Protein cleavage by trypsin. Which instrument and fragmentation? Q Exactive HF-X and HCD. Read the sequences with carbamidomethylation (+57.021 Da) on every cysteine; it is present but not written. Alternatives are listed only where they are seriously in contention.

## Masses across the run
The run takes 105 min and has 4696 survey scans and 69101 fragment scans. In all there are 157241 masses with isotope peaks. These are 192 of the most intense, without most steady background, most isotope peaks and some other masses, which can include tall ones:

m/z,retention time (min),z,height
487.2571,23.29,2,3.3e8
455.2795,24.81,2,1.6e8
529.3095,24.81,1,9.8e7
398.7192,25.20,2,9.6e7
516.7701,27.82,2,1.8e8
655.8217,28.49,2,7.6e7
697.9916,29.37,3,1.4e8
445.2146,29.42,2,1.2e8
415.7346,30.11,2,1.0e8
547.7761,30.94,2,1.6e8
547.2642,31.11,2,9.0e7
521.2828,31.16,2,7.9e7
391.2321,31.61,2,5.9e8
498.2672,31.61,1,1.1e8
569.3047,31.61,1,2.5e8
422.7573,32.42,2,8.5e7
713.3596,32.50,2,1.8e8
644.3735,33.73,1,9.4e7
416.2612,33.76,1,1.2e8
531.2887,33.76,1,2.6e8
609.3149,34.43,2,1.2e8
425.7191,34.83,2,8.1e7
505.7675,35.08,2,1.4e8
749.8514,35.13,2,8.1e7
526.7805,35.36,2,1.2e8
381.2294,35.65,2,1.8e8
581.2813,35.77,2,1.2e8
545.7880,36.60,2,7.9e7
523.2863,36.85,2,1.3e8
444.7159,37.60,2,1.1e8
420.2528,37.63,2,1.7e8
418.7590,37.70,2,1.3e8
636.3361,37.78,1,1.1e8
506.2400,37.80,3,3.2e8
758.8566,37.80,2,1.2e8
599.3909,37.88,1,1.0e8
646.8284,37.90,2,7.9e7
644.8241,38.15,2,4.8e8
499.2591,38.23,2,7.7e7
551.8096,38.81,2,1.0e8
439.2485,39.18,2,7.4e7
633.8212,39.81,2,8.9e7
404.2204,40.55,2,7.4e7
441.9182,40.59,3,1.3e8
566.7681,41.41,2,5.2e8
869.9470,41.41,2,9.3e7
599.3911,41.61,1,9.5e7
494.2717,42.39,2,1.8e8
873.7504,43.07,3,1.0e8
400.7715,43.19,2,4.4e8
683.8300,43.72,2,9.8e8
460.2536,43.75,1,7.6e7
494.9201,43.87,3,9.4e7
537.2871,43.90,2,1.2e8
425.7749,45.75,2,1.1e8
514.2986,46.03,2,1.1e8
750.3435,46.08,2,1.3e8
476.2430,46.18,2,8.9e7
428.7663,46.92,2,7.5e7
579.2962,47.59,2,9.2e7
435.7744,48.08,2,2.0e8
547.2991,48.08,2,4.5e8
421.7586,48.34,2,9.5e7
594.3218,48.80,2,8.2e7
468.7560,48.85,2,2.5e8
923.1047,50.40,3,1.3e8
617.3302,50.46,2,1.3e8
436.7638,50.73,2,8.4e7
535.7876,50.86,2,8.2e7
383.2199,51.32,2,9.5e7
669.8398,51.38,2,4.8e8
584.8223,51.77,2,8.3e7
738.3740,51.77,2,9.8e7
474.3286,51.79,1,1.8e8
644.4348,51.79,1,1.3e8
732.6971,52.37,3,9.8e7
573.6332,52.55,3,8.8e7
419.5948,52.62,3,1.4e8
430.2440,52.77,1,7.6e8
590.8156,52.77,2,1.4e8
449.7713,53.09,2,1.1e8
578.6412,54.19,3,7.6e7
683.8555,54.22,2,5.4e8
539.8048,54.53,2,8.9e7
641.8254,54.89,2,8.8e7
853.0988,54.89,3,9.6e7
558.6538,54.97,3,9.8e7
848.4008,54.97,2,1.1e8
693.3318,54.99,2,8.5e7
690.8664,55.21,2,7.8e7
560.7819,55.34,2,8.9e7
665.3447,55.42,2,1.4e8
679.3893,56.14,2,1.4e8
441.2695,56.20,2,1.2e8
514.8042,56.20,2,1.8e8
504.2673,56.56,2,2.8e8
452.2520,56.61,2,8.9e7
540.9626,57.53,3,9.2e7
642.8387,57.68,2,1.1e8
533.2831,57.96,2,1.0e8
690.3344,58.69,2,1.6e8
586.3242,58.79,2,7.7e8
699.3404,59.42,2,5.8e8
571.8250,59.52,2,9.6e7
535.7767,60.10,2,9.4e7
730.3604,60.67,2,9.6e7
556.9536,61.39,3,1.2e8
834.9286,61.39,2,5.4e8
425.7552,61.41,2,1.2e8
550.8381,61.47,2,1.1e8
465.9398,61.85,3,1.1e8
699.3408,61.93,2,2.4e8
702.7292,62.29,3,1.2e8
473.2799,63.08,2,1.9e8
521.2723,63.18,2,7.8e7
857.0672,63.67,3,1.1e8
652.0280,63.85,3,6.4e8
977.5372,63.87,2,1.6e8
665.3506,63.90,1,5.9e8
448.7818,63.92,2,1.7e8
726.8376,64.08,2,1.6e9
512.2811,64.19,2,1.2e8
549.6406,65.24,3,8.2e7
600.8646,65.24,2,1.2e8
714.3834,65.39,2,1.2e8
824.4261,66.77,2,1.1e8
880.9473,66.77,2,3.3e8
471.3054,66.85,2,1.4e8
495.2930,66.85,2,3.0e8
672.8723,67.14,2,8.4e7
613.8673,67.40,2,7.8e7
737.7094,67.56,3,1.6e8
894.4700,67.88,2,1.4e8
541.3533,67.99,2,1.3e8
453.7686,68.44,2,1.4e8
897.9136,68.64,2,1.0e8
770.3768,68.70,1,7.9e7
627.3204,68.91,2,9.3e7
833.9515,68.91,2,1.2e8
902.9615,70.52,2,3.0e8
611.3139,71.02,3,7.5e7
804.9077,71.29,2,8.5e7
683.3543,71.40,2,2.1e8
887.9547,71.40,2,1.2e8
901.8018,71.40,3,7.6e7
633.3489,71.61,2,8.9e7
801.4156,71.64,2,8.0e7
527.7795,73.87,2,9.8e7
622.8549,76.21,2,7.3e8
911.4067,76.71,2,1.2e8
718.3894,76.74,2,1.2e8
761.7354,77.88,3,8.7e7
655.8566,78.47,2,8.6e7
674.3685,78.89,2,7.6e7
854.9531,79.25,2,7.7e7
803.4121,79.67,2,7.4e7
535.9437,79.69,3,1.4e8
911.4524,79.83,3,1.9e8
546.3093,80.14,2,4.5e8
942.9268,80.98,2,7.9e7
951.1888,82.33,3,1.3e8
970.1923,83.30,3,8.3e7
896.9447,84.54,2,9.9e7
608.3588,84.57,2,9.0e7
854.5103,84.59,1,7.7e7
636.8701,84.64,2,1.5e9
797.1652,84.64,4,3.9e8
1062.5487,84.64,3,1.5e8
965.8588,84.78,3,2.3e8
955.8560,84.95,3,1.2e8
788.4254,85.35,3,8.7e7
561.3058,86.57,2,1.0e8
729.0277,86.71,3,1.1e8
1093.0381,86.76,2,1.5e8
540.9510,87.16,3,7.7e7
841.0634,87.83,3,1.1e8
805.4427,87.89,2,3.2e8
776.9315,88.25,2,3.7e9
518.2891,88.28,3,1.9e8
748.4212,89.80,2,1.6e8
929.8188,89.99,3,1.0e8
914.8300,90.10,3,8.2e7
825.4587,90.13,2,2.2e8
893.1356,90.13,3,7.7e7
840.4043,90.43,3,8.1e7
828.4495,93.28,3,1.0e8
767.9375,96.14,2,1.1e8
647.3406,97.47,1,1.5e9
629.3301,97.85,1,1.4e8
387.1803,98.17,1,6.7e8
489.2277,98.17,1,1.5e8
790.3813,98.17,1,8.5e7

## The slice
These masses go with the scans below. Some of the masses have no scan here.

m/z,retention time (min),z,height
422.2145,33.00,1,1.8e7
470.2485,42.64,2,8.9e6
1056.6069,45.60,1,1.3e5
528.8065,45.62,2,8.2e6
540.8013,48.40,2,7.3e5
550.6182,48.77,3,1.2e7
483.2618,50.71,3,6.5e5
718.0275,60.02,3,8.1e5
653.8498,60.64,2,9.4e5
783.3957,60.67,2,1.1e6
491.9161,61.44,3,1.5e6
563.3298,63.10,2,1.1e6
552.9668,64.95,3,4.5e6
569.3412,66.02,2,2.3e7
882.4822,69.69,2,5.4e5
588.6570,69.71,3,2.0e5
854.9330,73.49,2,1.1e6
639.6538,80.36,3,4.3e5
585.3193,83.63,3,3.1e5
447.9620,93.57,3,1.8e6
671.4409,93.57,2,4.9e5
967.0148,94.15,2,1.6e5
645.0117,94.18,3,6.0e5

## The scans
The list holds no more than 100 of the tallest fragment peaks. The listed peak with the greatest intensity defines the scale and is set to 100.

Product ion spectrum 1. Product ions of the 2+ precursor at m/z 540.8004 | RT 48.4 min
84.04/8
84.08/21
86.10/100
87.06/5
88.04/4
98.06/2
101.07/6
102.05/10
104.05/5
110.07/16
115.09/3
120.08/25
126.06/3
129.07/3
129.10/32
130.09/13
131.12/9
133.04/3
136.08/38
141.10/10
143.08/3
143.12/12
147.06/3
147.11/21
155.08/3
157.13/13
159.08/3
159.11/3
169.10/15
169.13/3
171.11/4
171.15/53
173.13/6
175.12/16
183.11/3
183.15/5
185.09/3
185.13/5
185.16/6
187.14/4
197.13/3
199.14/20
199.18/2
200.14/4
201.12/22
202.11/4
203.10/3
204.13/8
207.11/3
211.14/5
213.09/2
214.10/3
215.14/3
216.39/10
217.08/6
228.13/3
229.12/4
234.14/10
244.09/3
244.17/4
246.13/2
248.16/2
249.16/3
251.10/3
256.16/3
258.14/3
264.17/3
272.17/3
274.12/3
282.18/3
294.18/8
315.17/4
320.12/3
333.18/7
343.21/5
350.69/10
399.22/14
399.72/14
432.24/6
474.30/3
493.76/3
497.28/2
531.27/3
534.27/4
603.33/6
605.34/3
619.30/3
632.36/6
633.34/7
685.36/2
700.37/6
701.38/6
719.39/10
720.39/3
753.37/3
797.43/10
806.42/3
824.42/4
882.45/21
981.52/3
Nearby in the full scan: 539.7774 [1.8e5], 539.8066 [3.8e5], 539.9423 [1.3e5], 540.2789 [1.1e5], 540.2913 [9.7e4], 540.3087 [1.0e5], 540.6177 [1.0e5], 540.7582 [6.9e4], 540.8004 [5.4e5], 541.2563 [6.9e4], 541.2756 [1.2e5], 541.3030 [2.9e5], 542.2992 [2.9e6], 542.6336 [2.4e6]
Peak labels:
147.11	y1
204.13	y2
333.18	y3
432.24	y4
632.36	y6
719.39	y7
882.45	y8
981.52	y9
199.14	b2
129.10	y1-H2O
130.09	y1-NH3
315.17	y3-H2O
701.38	y7-H2O
171.15	a2
84.04	immonium E-H2O
84.08	immonium K-NH3
86.10	immonium L/I
102.05	immonium E
136.08	immonium Y
Ranked matches:
1. VVYSSLVEGK - 0.99

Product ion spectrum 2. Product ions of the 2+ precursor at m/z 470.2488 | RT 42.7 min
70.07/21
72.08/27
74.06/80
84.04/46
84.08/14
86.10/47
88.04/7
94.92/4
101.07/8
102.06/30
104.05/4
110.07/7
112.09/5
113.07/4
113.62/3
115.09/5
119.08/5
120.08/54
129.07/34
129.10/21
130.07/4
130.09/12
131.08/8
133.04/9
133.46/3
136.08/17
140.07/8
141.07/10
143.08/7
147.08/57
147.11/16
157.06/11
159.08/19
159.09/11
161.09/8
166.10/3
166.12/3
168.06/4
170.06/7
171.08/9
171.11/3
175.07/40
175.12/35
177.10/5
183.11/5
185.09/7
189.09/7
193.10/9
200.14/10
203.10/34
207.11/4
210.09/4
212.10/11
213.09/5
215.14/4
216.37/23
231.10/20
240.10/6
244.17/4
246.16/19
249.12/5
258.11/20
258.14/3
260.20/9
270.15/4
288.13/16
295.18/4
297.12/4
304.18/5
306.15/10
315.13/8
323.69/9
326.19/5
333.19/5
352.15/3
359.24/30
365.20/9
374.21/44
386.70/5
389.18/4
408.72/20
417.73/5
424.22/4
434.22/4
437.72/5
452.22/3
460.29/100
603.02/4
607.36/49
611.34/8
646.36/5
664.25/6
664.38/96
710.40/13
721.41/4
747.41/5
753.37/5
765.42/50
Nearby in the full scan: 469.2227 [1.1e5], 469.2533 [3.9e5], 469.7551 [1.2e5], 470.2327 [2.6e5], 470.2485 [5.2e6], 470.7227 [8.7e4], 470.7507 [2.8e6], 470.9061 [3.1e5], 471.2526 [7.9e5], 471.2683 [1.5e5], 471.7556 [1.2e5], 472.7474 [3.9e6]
Peak labels:
175.12	y1
246.16	y2
359.24	y3
460.29	y4
607.36	y5
304.18	y5++
664.38	y6
765.42	y7
175.07	b2
295.18	y5-H2O++
323.69	y6-H2O++
747.41	y7-H2O
374.21	y7-H2O++
417.73	y8-H2O++
157.06	b2-H2O
258.11	b3-H2O
315.13	b4-H2O
147.08	a2
131.08	int. TG-CO
141.07	int. TG-H2O
159.08	int. TG
161.09	int. ST-CO
171.08	int. ST-H2O
189.09	int. ST
215.14	int. TI
249.12	int. FT
288.13	int. TGF-H2O
306.15	int. TGF
74.06	immonium T
86.10	immonium L/I
112.09	immonium R-NH3
120.08	immonium F
Ranked matches:
1. SSTGFTIAR - 0.99

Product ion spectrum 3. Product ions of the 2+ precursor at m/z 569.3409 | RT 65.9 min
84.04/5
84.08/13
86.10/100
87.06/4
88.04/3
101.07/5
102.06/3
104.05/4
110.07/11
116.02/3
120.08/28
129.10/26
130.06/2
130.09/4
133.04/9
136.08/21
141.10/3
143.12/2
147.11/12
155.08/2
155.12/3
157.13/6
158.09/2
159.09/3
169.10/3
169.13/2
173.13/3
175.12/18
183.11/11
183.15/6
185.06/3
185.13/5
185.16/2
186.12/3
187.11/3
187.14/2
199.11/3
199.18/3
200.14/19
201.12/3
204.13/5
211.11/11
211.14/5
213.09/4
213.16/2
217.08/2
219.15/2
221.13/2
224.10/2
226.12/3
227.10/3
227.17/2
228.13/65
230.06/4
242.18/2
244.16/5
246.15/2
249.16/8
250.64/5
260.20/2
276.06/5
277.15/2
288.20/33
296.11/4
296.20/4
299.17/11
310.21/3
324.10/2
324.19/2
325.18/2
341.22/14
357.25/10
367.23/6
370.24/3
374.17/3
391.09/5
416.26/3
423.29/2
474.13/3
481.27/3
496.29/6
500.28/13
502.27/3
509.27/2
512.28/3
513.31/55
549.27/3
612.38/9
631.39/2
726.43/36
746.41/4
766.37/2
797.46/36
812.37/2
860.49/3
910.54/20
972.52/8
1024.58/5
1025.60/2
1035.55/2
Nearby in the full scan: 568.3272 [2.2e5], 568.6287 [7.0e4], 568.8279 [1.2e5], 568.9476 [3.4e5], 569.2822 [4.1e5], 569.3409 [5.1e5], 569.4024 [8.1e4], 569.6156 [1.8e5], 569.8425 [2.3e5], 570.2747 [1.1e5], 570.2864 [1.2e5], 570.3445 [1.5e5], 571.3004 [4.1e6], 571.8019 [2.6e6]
Peak labels:
175.12	y1
246.15	y2
416.26	y4
513.31	y5
612.38	y6
726.43	y7
797.46	y8
910.54	y9
228.13	b2
341.22	b3
158.09	y1-NH3
496.29	y5-NH3
211.11	b2-NH3
324.19	b3-NH3
509.27	b5-NH3
200.14	a2
155.08	int. PG
157.13	int. LA-CO
185.13	int. LA
299.17	int. NLA
367.23	int. VPGL
86.10	immonium L/I
87.06	immonium N
Ranked matches:
1. INLANVPGLAR - 0.99

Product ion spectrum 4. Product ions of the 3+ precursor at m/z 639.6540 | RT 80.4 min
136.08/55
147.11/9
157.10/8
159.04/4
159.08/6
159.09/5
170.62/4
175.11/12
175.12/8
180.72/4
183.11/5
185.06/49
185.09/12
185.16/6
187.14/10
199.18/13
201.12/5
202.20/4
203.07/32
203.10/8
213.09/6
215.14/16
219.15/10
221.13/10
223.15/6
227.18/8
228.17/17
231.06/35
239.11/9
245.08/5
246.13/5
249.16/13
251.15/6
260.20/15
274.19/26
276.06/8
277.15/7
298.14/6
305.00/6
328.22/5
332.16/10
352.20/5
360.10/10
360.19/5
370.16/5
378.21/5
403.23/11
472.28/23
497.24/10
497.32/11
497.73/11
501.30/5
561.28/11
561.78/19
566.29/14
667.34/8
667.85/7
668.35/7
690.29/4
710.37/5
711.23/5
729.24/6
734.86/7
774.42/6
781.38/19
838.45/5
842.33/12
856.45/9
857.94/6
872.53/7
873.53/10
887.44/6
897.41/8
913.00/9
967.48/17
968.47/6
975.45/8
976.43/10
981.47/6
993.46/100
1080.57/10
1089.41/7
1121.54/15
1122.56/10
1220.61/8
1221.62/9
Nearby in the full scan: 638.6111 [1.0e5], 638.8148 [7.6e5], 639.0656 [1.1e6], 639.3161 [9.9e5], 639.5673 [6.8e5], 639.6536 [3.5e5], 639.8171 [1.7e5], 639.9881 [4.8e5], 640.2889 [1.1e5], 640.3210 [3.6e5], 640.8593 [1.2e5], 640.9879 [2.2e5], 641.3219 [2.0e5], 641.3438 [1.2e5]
Peak labels:
147.11	y1
260.20	y2
472.28	y4
710.37	y6
838.45	y7
967.48	y8
1080.57	y9
734.86	y12++
857.94	y14++
203.10	b2
185.09	b2-H2O
332.16	b3-H2O
175.11	a2
Ranked matches:
1. TTFVDCLLEQTHPDLK - 0.90
Probably mixed in: DDEMTHLYTLIVKPDNTYEVR (4+), giving y1 175.12, b2 231.06, y2 274.19, b3 360.10, y3 403.23, y4 566.29, y5 667.34, y8 993.46

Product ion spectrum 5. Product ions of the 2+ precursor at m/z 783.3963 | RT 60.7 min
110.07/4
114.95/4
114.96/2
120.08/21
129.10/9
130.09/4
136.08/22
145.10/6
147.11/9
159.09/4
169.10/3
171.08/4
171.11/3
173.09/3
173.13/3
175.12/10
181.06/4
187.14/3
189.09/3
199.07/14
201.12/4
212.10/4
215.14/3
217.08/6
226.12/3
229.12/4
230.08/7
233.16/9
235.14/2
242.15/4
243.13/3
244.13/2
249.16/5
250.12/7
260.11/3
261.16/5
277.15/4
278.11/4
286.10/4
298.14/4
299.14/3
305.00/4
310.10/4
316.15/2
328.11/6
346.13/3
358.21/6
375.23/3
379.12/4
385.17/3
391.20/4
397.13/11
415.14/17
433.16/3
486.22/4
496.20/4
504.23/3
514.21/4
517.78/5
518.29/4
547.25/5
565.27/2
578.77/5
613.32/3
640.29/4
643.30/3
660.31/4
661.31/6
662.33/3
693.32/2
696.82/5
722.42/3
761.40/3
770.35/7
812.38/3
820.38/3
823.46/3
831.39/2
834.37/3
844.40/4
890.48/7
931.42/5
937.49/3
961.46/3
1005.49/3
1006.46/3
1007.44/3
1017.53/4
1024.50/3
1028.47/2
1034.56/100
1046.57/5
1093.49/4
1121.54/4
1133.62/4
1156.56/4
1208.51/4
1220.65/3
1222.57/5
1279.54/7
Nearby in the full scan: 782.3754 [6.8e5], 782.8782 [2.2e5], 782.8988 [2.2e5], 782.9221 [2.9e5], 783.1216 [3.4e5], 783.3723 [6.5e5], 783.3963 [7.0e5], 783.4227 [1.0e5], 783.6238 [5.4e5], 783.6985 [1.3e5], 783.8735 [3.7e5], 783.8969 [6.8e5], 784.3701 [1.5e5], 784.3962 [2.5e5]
Peak labels:
175.12	y1
375.23	y3
722.42	y6
823.46	y7
1034.56	y9
517.78	y9++
1133.62	y10
1220.65	y11
217.08	b2
346.13	b3
433.16	b4
1007.44	b9
358.21	y3-NH3
1017.53	y9-NH3
199.07	b2-H2O
328.11	b3-H2O
415.14	b4-H2O
514.21	b5-H2O
189.09	a2
298.14	int. ESV-H2O
316.15	int. ESV
547.25	int. PNTYA
136.08	immonium Y
Ranked matches:
1. ESESVPNTYALSLR - 0.99

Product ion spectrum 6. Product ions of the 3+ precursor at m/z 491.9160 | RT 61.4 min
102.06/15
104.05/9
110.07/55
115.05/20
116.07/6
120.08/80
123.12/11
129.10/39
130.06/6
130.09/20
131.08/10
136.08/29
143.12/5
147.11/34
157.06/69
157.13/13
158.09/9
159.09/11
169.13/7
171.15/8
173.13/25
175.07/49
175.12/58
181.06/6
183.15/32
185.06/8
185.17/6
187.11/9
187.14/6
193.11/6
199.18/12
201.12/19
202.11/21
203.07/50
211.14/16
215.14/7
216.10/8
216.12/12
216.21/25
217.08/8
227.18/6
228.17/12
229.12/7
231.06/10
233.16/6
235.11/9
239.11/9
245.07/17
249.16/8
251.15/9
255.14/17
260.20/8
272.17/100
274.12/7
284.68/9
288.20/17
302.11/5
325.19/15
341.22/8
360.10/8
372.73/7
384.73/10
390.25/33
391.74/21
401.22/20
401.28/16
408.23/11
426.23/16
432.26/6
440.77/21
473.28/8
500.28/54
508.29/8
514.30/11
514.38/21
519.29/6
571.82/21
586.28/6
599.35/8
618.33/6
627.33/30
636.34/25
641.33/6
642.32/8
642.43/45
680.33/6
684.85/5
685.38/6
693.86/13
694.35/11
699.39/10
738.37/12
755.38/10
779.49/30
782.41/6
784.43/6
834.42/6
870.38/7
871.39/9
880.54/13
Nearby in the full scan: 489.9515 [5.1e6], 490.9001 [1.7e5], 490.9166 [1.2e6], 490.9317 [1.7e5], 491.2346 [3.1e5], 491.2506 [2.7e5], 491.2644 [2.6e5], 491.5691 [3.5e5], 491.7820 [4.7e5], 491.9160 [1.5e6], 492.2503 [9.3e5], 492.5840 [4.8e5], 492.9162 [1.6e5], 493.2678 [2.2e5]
Peak labels:
175.12	y1
288.20	y2
642.43	y5
779.49	y6
390.25	y6++
880.54	y7
440.77	y7++
514.30	y8++
571.82	y9++
636.34	y10++
693.86	y11++
203.07	b2
158.09	y1-NH3
432.26	y7-NH3++
627.33	y10-H2O++
684.85	y11-H2O++
185.06	b2-H2O
175.07	a2
360.10	int. DED
102.06	immonium E
110.07	immonium H
120.08	immonium F
Ranked matches:
1. SDEDFTHQLILR - 0.99

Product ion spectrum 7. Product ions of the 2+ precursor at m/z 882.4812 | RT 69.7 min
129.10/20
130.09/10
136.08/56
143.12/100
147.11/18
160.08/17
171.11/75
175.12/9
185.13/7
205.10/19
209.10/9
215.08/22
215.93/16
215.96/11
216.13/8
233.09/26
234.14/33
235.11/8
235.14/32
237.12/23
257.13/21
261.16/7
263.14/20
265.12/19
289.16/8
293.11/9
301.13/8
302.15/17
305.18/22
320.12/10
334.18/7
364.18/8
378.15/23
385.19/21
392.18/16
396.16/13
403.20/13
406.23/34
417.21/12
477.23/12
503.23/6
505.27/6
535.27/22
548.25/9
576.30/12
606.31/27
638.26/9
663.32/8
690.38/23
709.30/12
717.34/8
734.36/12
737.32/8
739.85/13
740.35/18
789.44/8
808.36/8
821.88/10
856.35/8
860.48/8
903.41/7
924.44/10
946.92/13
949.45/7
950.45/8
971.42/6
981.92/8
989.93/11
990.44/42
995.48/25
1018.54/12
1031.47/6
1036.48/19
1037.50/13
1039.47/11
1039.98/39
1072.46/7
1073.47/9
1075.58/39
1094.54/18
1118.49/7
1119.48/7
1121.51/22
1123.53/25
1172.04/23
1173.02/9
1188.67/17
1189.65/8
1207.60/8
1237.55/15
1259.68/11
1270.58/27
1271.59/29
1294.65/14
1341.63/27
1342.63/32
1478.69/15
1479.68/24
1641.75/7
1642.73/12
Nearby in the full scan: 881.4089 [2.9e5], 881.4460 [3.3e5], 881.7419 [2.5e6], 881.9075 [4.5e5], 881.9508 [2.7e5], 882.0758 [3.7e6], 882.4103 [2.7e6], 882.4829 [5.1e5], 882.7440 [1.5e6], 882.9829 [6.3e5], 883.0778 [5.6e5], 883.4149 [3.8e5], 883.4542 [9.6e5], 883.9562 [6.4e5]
Peak labels:
147.11	y1
690.38	y7
789.44	y8
860.48	y9
1018.54	y11
1075.58	y12
1188.67	y13
1259.68	y14
263.14	b2
392.18	b3
505.27	b4
576.30	b5
129.10	y1-H2O
130.09	y1-NH3
235.14	a2
364.18	a3
136.08	immonium Y
Ranked matches:
1. VYELAIGGTAVGTGLNTK - 0.99
Probably mixed in: AVMTYVSSYYHAFSSSQQAETASK (3+), giving b2 171.11, y2 234.14, b3 302.15, y3 305.18, b4 403.20, y5 535.27, y6 606.31, y7 734.36, y10 1036.48, y12 1270.58, y13 1341.63, y15 1641.75

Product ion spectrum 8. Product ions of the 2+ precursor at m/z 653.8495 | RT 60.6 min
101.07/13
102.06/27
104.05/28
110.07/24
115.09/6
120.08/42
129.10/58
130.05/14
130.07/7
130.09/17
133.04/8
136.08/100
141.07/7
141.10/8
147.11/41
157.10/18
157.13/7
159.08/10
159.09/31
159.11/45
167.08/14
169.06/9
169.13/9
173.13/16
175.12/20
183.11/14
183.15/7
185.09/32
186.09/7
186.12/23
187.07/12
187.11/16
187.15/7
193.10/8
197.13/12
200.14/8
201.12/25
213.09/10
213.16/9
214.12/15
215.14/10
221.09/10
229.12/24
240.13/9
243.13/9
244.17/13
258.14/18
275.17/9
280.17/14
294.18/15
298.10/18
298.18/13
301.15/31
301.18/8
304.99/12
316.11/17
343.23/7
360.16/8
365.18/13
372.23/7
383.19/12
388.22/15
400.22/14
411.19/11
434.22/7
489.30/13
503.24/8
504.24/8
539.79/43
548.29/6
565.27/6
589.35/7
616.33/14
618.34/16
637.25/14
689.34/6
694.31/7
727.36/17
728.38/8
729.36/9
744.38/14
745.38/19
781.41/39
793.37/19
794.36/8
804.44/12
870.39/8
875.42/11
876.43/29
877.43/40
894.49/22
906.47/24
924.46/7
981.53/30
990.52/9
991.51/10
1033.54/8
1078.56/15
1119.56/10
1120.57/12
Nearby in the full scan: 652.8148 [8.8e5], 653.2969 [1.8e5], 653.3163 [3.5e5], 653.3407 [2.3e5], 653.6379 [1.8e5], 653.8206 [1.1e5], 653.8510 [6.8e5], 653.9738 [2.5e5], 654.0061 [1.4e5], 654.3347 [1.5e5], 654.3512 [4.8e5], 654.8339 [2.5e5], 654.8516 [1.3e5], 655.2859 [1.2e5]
Peak labels:
147.11	y1
275.17	y2
489.30	y4
618.34	y5
781.41	y6
894.49	y7
981.53	y8
1078.56	y9
539.79	y9++
229.12	b2
689.34	b6
129.10	y1-H2O
130.09	y1-NH3
258.14	y2-NH3
201.12	a2
298.18	a3
101.07	immonium Q
102.06	immonium E
136.08	immonium Y
Ranked matches:
1. LDPSIYETLQK - 0.99

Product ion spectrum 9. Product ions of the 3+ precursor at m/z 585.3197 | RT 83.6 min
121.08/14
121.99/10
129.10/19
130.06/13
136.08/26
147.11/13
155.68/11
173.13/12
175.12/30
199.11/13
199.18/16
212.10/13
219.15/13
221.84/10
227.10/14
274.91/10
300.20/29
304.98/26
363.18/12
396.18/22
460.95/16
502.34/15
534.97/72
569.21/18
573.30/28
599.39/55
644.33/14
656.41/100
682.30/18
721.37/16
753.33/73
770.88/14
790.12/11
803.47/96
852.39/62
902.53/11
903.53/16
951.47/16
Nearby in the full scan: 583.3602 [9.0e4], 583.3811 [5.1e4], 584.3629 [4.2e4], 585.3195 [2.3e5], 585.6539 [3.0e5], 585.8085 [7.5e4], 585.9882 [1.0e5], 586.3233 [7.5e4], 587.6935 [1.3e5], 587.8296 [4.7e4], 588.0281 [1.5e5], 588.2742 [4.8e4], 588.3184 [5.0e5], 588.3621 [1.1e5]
Peak labels:
175.12	y1
502.34	y4
599.39	y5
300.20	y5++
656.41	y6
803.47	y7
902.53	y8
569.21	b5
682.30	b6
753.33	b7
852.39	b8
951.47	b9
199.11	int. PT
Ranked matches:
1. MDAHNLAVVFGPTLIR - 0.99

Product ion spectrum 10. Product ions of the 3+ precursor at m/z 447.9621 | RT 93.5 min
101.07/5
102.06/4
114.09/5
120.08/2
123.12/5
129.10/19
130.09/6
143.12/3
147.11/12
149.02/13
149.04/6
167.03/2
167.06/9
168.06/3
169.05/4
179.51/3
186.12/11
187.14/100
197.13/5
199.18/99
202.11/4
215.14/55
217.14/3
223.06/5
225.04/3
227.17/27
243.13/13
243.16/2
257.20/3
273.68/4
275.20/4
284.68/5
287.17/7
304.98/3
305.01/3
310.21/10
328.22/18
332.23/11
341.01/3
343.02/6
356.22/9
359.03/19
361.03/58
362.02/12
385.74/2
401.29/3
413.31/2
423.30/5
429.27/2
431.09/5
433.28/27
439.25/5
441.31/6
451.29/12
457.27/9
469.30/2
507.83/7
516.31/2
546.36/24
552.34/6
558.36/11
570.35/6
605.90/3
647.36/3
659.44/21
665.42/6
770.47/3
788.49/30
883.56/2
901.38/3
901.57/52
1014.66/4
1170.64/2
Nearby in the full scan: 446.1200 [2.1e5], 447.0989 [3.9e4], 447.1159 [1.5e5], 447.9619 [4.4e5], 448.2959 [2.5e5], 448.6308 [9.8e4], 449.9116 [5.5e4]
Peak labels:
147.11	y1
275.20	y2
332.23	y3
433.28	y4
217.14	y4++
546.36	y5
273.68	y5++
659.44	y6
788.49	y7
901.57	y8
451.29	y8++
1014.66	y9
507.83	y9++
558.36	y10++
227.17	b2
328.22	b3
441.31	b4
129.10	y1-H2O
130.09	y1-NH3
257.20	y2-H2O
770.47	y7-H2O
385.74	y7-H2O++
883.56	y8-H2O
605.90	y11-H2O++
310.21	b3-H2O
423.30	b4-H2O
665.42	b6-H2O
199.18	a2
413.31	a4
186.12	int. GK
187.14	int. IT-CO
197.13	int. IT-H2O
215.14	int. IT
243.13	int. LE
287.17	int. TGK
356.22	int. LLE
457.27	int. TLLE
469.30	int. LLEI
102.06	immonium E
Ranked matches:
1. LITLLEILTGKK - 0.99

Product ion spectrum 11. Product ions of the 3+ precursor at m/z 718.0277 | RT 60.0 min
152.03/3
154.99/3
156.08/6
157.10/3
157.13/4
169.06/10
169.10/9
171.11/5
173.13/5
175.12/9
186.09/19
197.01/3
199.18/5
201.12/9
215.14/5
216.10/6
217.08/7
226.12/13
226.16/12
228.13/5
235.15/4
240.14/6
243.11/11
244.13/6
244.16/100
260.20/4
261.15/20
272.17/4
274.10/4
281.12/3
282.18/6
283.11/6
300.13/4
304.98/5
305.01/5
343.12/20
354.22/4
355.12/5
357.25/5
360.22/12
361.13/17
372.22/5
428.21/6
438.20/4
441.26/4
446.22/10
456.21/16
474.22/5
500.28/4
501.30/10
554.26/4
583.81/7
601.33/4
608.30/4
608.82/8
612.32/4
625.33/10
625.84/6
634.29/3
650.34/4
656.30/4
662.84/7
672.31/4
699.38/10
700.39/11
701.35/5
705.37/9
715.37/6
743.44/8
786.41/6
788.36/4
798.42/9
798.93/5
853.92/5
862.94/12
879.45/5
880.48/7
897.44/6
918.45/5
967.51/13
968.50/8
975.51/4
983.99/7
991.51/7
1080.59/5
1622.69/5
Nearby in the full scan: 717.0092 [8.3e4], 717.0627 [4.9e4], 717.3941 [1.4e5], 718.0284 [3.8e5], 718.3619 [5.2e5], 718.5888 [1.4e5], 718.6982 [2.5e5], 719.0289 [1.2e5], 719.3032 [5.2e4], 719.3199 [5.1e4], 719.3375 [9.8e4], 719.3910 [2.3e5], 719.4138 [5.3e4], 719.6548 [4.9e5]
Peak labels:
261.15	y2
360.22	y3
743.44	y7
372.22	y7++
880.48	y8
705.37	y13++
798.42	y15++
862.94	y16++
983.99	y18++
186.09	b2
300.13	b3
244.13	y2-NH3
853.92	y16-H2O++
918.45	y17-NH3++
169.06	b2-NH3
283.11	b3-NH3
Ranked matches:
1. GQNQESVDDVLSHGNLVVNK - 0.90

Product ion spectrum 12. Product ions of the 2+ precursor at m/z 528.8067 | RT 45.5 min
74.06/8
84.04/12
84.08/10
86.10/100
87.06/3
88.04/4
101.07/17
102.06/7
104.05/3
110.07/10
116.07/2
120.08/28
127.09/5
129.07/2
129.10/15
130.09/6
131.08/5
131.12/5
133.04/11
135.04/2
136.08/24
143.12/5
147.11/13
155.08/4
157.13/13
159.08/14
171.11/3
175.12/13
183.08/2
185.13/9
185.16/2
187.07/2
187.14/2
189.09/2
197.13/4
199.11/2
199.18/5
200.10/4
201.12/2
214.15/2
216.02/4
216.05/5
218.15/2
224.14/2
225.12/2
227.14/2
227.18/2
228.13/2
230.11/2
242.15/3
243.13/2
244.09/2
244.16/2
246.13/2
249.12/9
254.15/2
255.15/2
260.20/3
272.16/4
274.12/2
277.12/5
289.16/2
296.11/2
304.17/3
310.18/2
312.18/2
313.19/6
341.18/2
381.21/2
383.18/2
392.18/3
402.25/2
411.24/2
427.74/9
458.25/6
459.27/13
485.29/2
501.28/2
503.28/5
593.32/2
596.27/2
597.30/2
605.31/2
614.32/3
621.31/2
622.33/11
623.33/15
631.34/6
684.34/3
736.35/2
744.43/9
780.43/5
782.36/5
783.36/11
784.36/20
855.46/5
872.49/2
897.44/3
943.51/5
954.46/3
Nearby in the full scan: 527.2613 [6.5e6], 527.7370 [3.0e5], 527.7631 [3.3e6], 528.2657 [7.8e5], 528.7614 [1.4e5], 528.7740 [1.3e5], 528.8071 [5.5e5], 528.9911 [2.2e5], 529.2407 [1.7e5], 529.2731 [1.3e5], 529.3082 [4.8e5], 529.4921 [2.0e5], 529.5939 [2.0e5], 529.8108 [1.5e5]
Peak labels:
147.11	y1
260.20	y2
503.28	y4
631.34	y5
744.43	y6
872.49	y7
943.51	y8
185.13	b2
313.19	b3
129.10	y1-H2O
130.09	y1-NH3
614.32	y5-NH3
855.46	y7-NH3
427.74	y7-H2O++
157.13	a2
84.04	immonium Q-NH3
84.08	immonium K-NH3
86.10	immonium L/I
88.04	immonium D
101.07	immonium Q
Ranked matches:
1. LAQLQDQLK - 0.99

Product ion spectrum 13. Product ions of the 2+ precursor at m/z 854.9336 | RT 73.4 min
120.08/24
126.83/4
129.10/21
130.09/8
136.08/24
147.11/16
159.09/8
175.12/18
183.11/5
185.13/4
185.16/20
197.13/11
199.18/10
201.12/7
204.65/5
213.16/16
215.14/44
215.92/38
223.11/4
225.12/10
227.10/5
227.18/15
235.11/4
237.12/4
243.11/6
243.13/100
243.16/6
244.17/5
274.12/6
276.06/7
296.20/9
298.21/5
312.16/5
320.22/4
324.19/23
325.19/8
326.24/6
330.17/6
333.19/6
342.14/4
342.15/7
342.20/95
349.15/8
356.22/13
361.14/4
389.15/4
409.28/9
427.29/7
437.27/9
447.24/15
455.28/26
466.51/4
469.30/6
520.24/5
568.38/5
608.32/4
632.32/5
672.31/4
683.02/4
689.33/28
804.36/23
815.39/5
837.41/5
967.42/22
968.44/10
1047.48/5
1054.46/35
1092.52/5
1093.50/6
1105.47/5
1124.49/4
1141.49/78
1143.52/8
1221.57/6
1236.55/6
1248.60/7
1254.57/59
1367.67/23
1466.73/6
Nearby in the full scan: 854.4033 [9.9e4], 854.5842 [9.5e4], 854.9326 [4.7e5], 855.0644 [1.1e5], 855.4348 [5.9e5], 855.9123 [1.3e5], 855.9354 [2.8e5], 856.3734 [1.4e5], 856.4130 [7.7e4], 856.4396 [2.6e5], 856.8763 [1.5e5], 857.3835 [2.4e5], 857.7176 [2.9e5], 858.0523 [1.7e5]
Peak labels:
147.11	y1
333.19	y2
447.24	y3
632.32	y5
689.33	y6
804.36	y7
967.42	y8
1054.46	y9
1141.49	y10
1254.57	y11
1367.67	y12
1466.73	y13
243.13	b2
342.20	b3
455.28	b4
568.38	b5
129.10	y1-H2O
130.09	y1-NH3
672.31	y6-NH3
1236.55	y11-H2O
225.12	b2-H2O
324.19	b3-H2O
437.27	b4-H2O
215.14	a2
427.29	a4
183.11	int. LS-H2O
185.16	int. LV-CO
199.18	int. IL-CO
201.12	int. LS
213.16	int. LV
227.18	int. IL
243.11	int. QN
326.24	int. LVI
136.08	immonium Y
159.09	immonium W
Ranked matches:
1. ELVILSSYDGGQNWK - 0.99

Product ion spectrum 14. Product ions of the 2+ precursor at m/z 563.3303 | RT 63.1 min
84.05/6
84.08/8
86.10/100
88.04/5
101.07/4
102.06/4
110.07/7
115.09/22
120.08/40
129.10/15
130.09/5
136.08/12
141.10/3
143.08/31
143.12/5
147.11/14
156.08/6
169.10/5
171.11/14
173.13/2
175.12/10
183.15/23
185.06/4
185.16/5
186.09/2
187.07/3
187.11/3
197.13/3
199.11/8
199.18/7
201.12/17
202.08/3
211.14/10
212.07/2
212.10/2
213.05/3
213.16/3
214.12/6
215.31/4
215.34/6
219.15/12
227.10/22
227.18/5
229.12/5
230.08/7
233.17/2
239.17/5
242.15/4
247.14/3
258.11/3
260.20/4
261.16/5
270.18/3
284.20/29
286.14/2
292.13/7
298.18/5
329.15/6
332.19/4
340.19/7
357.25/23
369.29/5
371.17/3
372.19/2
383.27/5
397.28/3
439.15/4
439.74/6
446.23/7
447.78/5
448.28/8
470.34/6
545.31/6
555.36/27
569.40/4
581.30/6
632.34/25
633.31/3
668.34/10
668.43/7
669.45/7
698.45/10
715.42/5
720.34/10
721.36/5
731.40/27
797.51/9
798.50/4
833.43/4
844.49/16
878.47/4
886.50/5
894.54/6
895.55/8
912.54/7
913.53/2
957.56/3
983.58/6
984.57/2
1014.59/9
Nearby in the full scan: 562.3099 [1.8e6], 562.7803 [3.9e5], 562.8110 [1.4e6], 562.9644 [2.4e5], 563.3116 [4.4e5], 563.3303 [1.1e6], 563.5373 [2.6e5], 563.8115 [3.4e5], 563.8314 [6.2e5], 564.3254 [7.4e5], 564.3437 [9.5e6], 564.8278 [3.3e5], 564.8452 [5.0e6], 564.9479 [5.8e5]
Peak labels:
147.11	y1
260.20	y2
357.25	y3
470.34	y4
569.40	y5
698.45	y6
797.51	y7
912.54	y8
983.58	y9
143.08	b2
214.12	b3
329.15	b4
129.10	y1-H2O
130.09	y1-NH3
894.54	y8-H2O
115.09	a2
258.11	int. AAD
286.14	int. ADV
84.05	immonium E-H2O
84.08	immonium K-NH3
86.10	immonium L/I
88.04	immonium D
102.06	immonium E
Ranked matches:
1. AAADVEVLPLK - 0.99

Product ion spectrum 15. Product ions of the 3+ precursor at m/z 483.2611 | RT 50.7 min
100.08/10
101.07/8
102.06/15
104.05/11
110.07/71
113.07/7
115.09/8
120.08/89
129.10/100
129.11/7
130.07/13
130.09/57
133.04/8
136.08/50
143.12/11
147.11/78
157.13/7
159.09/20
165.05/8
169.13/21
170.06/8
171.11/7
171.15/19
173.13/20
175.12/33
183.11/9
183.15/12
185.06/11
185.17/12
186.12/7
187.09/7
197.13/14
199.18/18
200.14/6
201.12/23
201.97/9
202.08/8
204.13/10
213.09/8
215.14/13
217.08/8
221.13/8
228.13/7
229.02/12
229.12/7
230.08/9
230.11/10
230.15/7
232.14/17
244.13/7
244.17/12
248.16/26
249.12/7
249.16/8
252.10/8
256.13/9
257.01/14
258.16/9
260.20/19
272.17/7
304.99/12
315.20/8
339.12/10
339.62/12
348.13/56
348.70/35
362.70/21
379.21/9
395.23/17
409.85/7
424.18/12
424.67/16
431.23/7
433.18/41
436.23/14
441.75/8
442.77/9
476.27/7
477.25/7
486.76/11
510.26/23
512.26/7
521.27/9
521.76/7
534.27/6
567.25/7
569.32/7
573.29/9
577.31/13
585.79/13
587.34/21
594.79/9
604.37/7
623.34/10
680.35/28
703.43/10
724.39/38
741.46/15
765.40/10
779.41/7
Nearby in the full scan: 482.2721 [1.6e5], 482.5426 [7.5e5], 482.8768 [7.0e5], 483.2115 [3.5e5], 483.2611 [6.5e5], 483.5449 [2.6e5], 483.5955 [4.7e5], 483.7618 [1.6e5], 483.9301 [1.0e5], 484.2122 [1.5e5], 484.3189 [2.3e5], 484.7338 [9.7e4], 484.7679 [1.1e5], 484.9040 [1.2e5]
Peak labels:
147.11	y1
260.20	y2
476.27	y4
431.23	y7++
587.34	b5
724.39	b6
362.70	b6++
436.23	b7++
486.76	b8++
594.79	b10++
129.10	y1-H2O
130.09	y1-NH3
120.08	b2-NH3++
569.32	b5-H2O
521.76	b9-NH3++
585.79	b10-H2O++
477.25	prec-H2O+++
102.06	immonium E
110.07	immonium H
129.11	immonium R
Ranked matches:
1. VRFPSHFTSELK - 0.99

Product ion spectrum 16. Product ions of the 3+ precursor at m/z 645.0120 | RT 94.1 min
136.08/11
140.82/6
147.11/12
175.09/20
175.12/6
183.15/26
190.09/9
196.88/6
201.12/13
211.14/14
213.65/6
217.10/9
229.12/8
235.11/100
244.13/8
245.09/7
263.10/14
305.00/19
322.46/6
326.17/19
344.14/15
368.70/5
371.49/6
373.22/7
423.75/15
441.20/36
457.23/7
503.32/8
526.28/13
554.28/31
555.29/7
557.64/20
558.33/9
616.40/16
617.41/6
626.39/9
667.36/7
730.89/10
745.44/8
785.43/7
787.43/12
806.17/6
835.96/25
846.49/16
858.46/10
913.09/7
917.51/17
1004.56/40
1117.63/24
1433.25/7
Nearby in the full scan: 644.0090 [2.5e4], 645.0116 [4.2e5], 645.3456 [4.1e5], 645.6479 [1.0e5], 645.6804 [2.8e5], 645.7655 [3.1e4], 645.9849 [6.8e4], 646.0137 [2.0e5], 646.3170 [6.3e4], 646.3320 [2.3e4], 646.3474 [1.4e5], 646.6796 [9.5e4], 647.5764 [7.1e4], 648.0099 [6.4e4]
Peak labels:
147.11	y1
503.32	y4
616.40	y5
745.44	y6
373.22	y6++
846.49	y7
423.75	y7++
917.51	y8
1004.56	y9
1117.63	y10
730.89	y13++
787.43	y14++
835.96	y15++
557.64	y15+++
263.10	b2
245.09	b2-H2O
235.11	a2
183.15	int. PL-CO
201.12	int. LS
211.14	int. PL
229.12	int. LD
244.13	int. DK
326.17	int. PLD
344.14	int. LDD
441.20	int. PLDD
554.28	int. PLDDL
667.36	int. PLDDLL
Ranked matches:
1. DFPLDDLLSATELDKIK - 0.99

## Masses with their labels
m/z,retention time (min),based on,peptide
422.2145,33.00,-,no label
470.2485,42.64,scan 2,SSTGFTIAR
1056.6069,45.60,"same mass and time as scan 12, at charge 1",LAQLQDQLK
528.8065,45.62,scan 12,LAQLQDQLK
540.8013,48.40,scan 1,VVYSSLVEGK
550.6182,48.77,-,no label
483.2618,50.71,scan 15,VRFPSHFTSELK
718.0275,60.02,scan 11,GQNQESVDDVLSHGNLVVNK
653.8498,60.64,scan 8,LDPSIYETLQK
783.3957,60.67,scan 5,ESESVPNTYALSLR
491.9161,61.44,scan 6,SDEDFTHQLILR
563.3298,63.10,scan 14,AAADVEVLPLK
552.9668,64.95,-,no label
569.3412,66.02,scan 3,INLANVPGLAR
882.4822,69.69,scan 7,VYELAIGGTAVGTGLNTK
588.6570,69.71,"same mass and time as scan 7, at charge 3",VYELAIGGTAVGTGLNTK
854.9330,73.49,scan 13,ELVILSSYDGGQNWK
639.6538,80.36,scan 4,TTFVDCLLEQTHPDLK
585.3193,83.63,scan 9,MDAHNLAVVFGPTLIR
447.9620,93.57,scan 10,LITLLEILTGKK
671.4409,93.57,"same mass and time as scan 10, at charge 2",LITLLEILTGKK
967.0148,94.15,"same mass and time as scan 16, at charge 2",DFPLDDLLSATELDKIK
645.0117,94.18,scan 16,DFPLDDLLSATELDKIK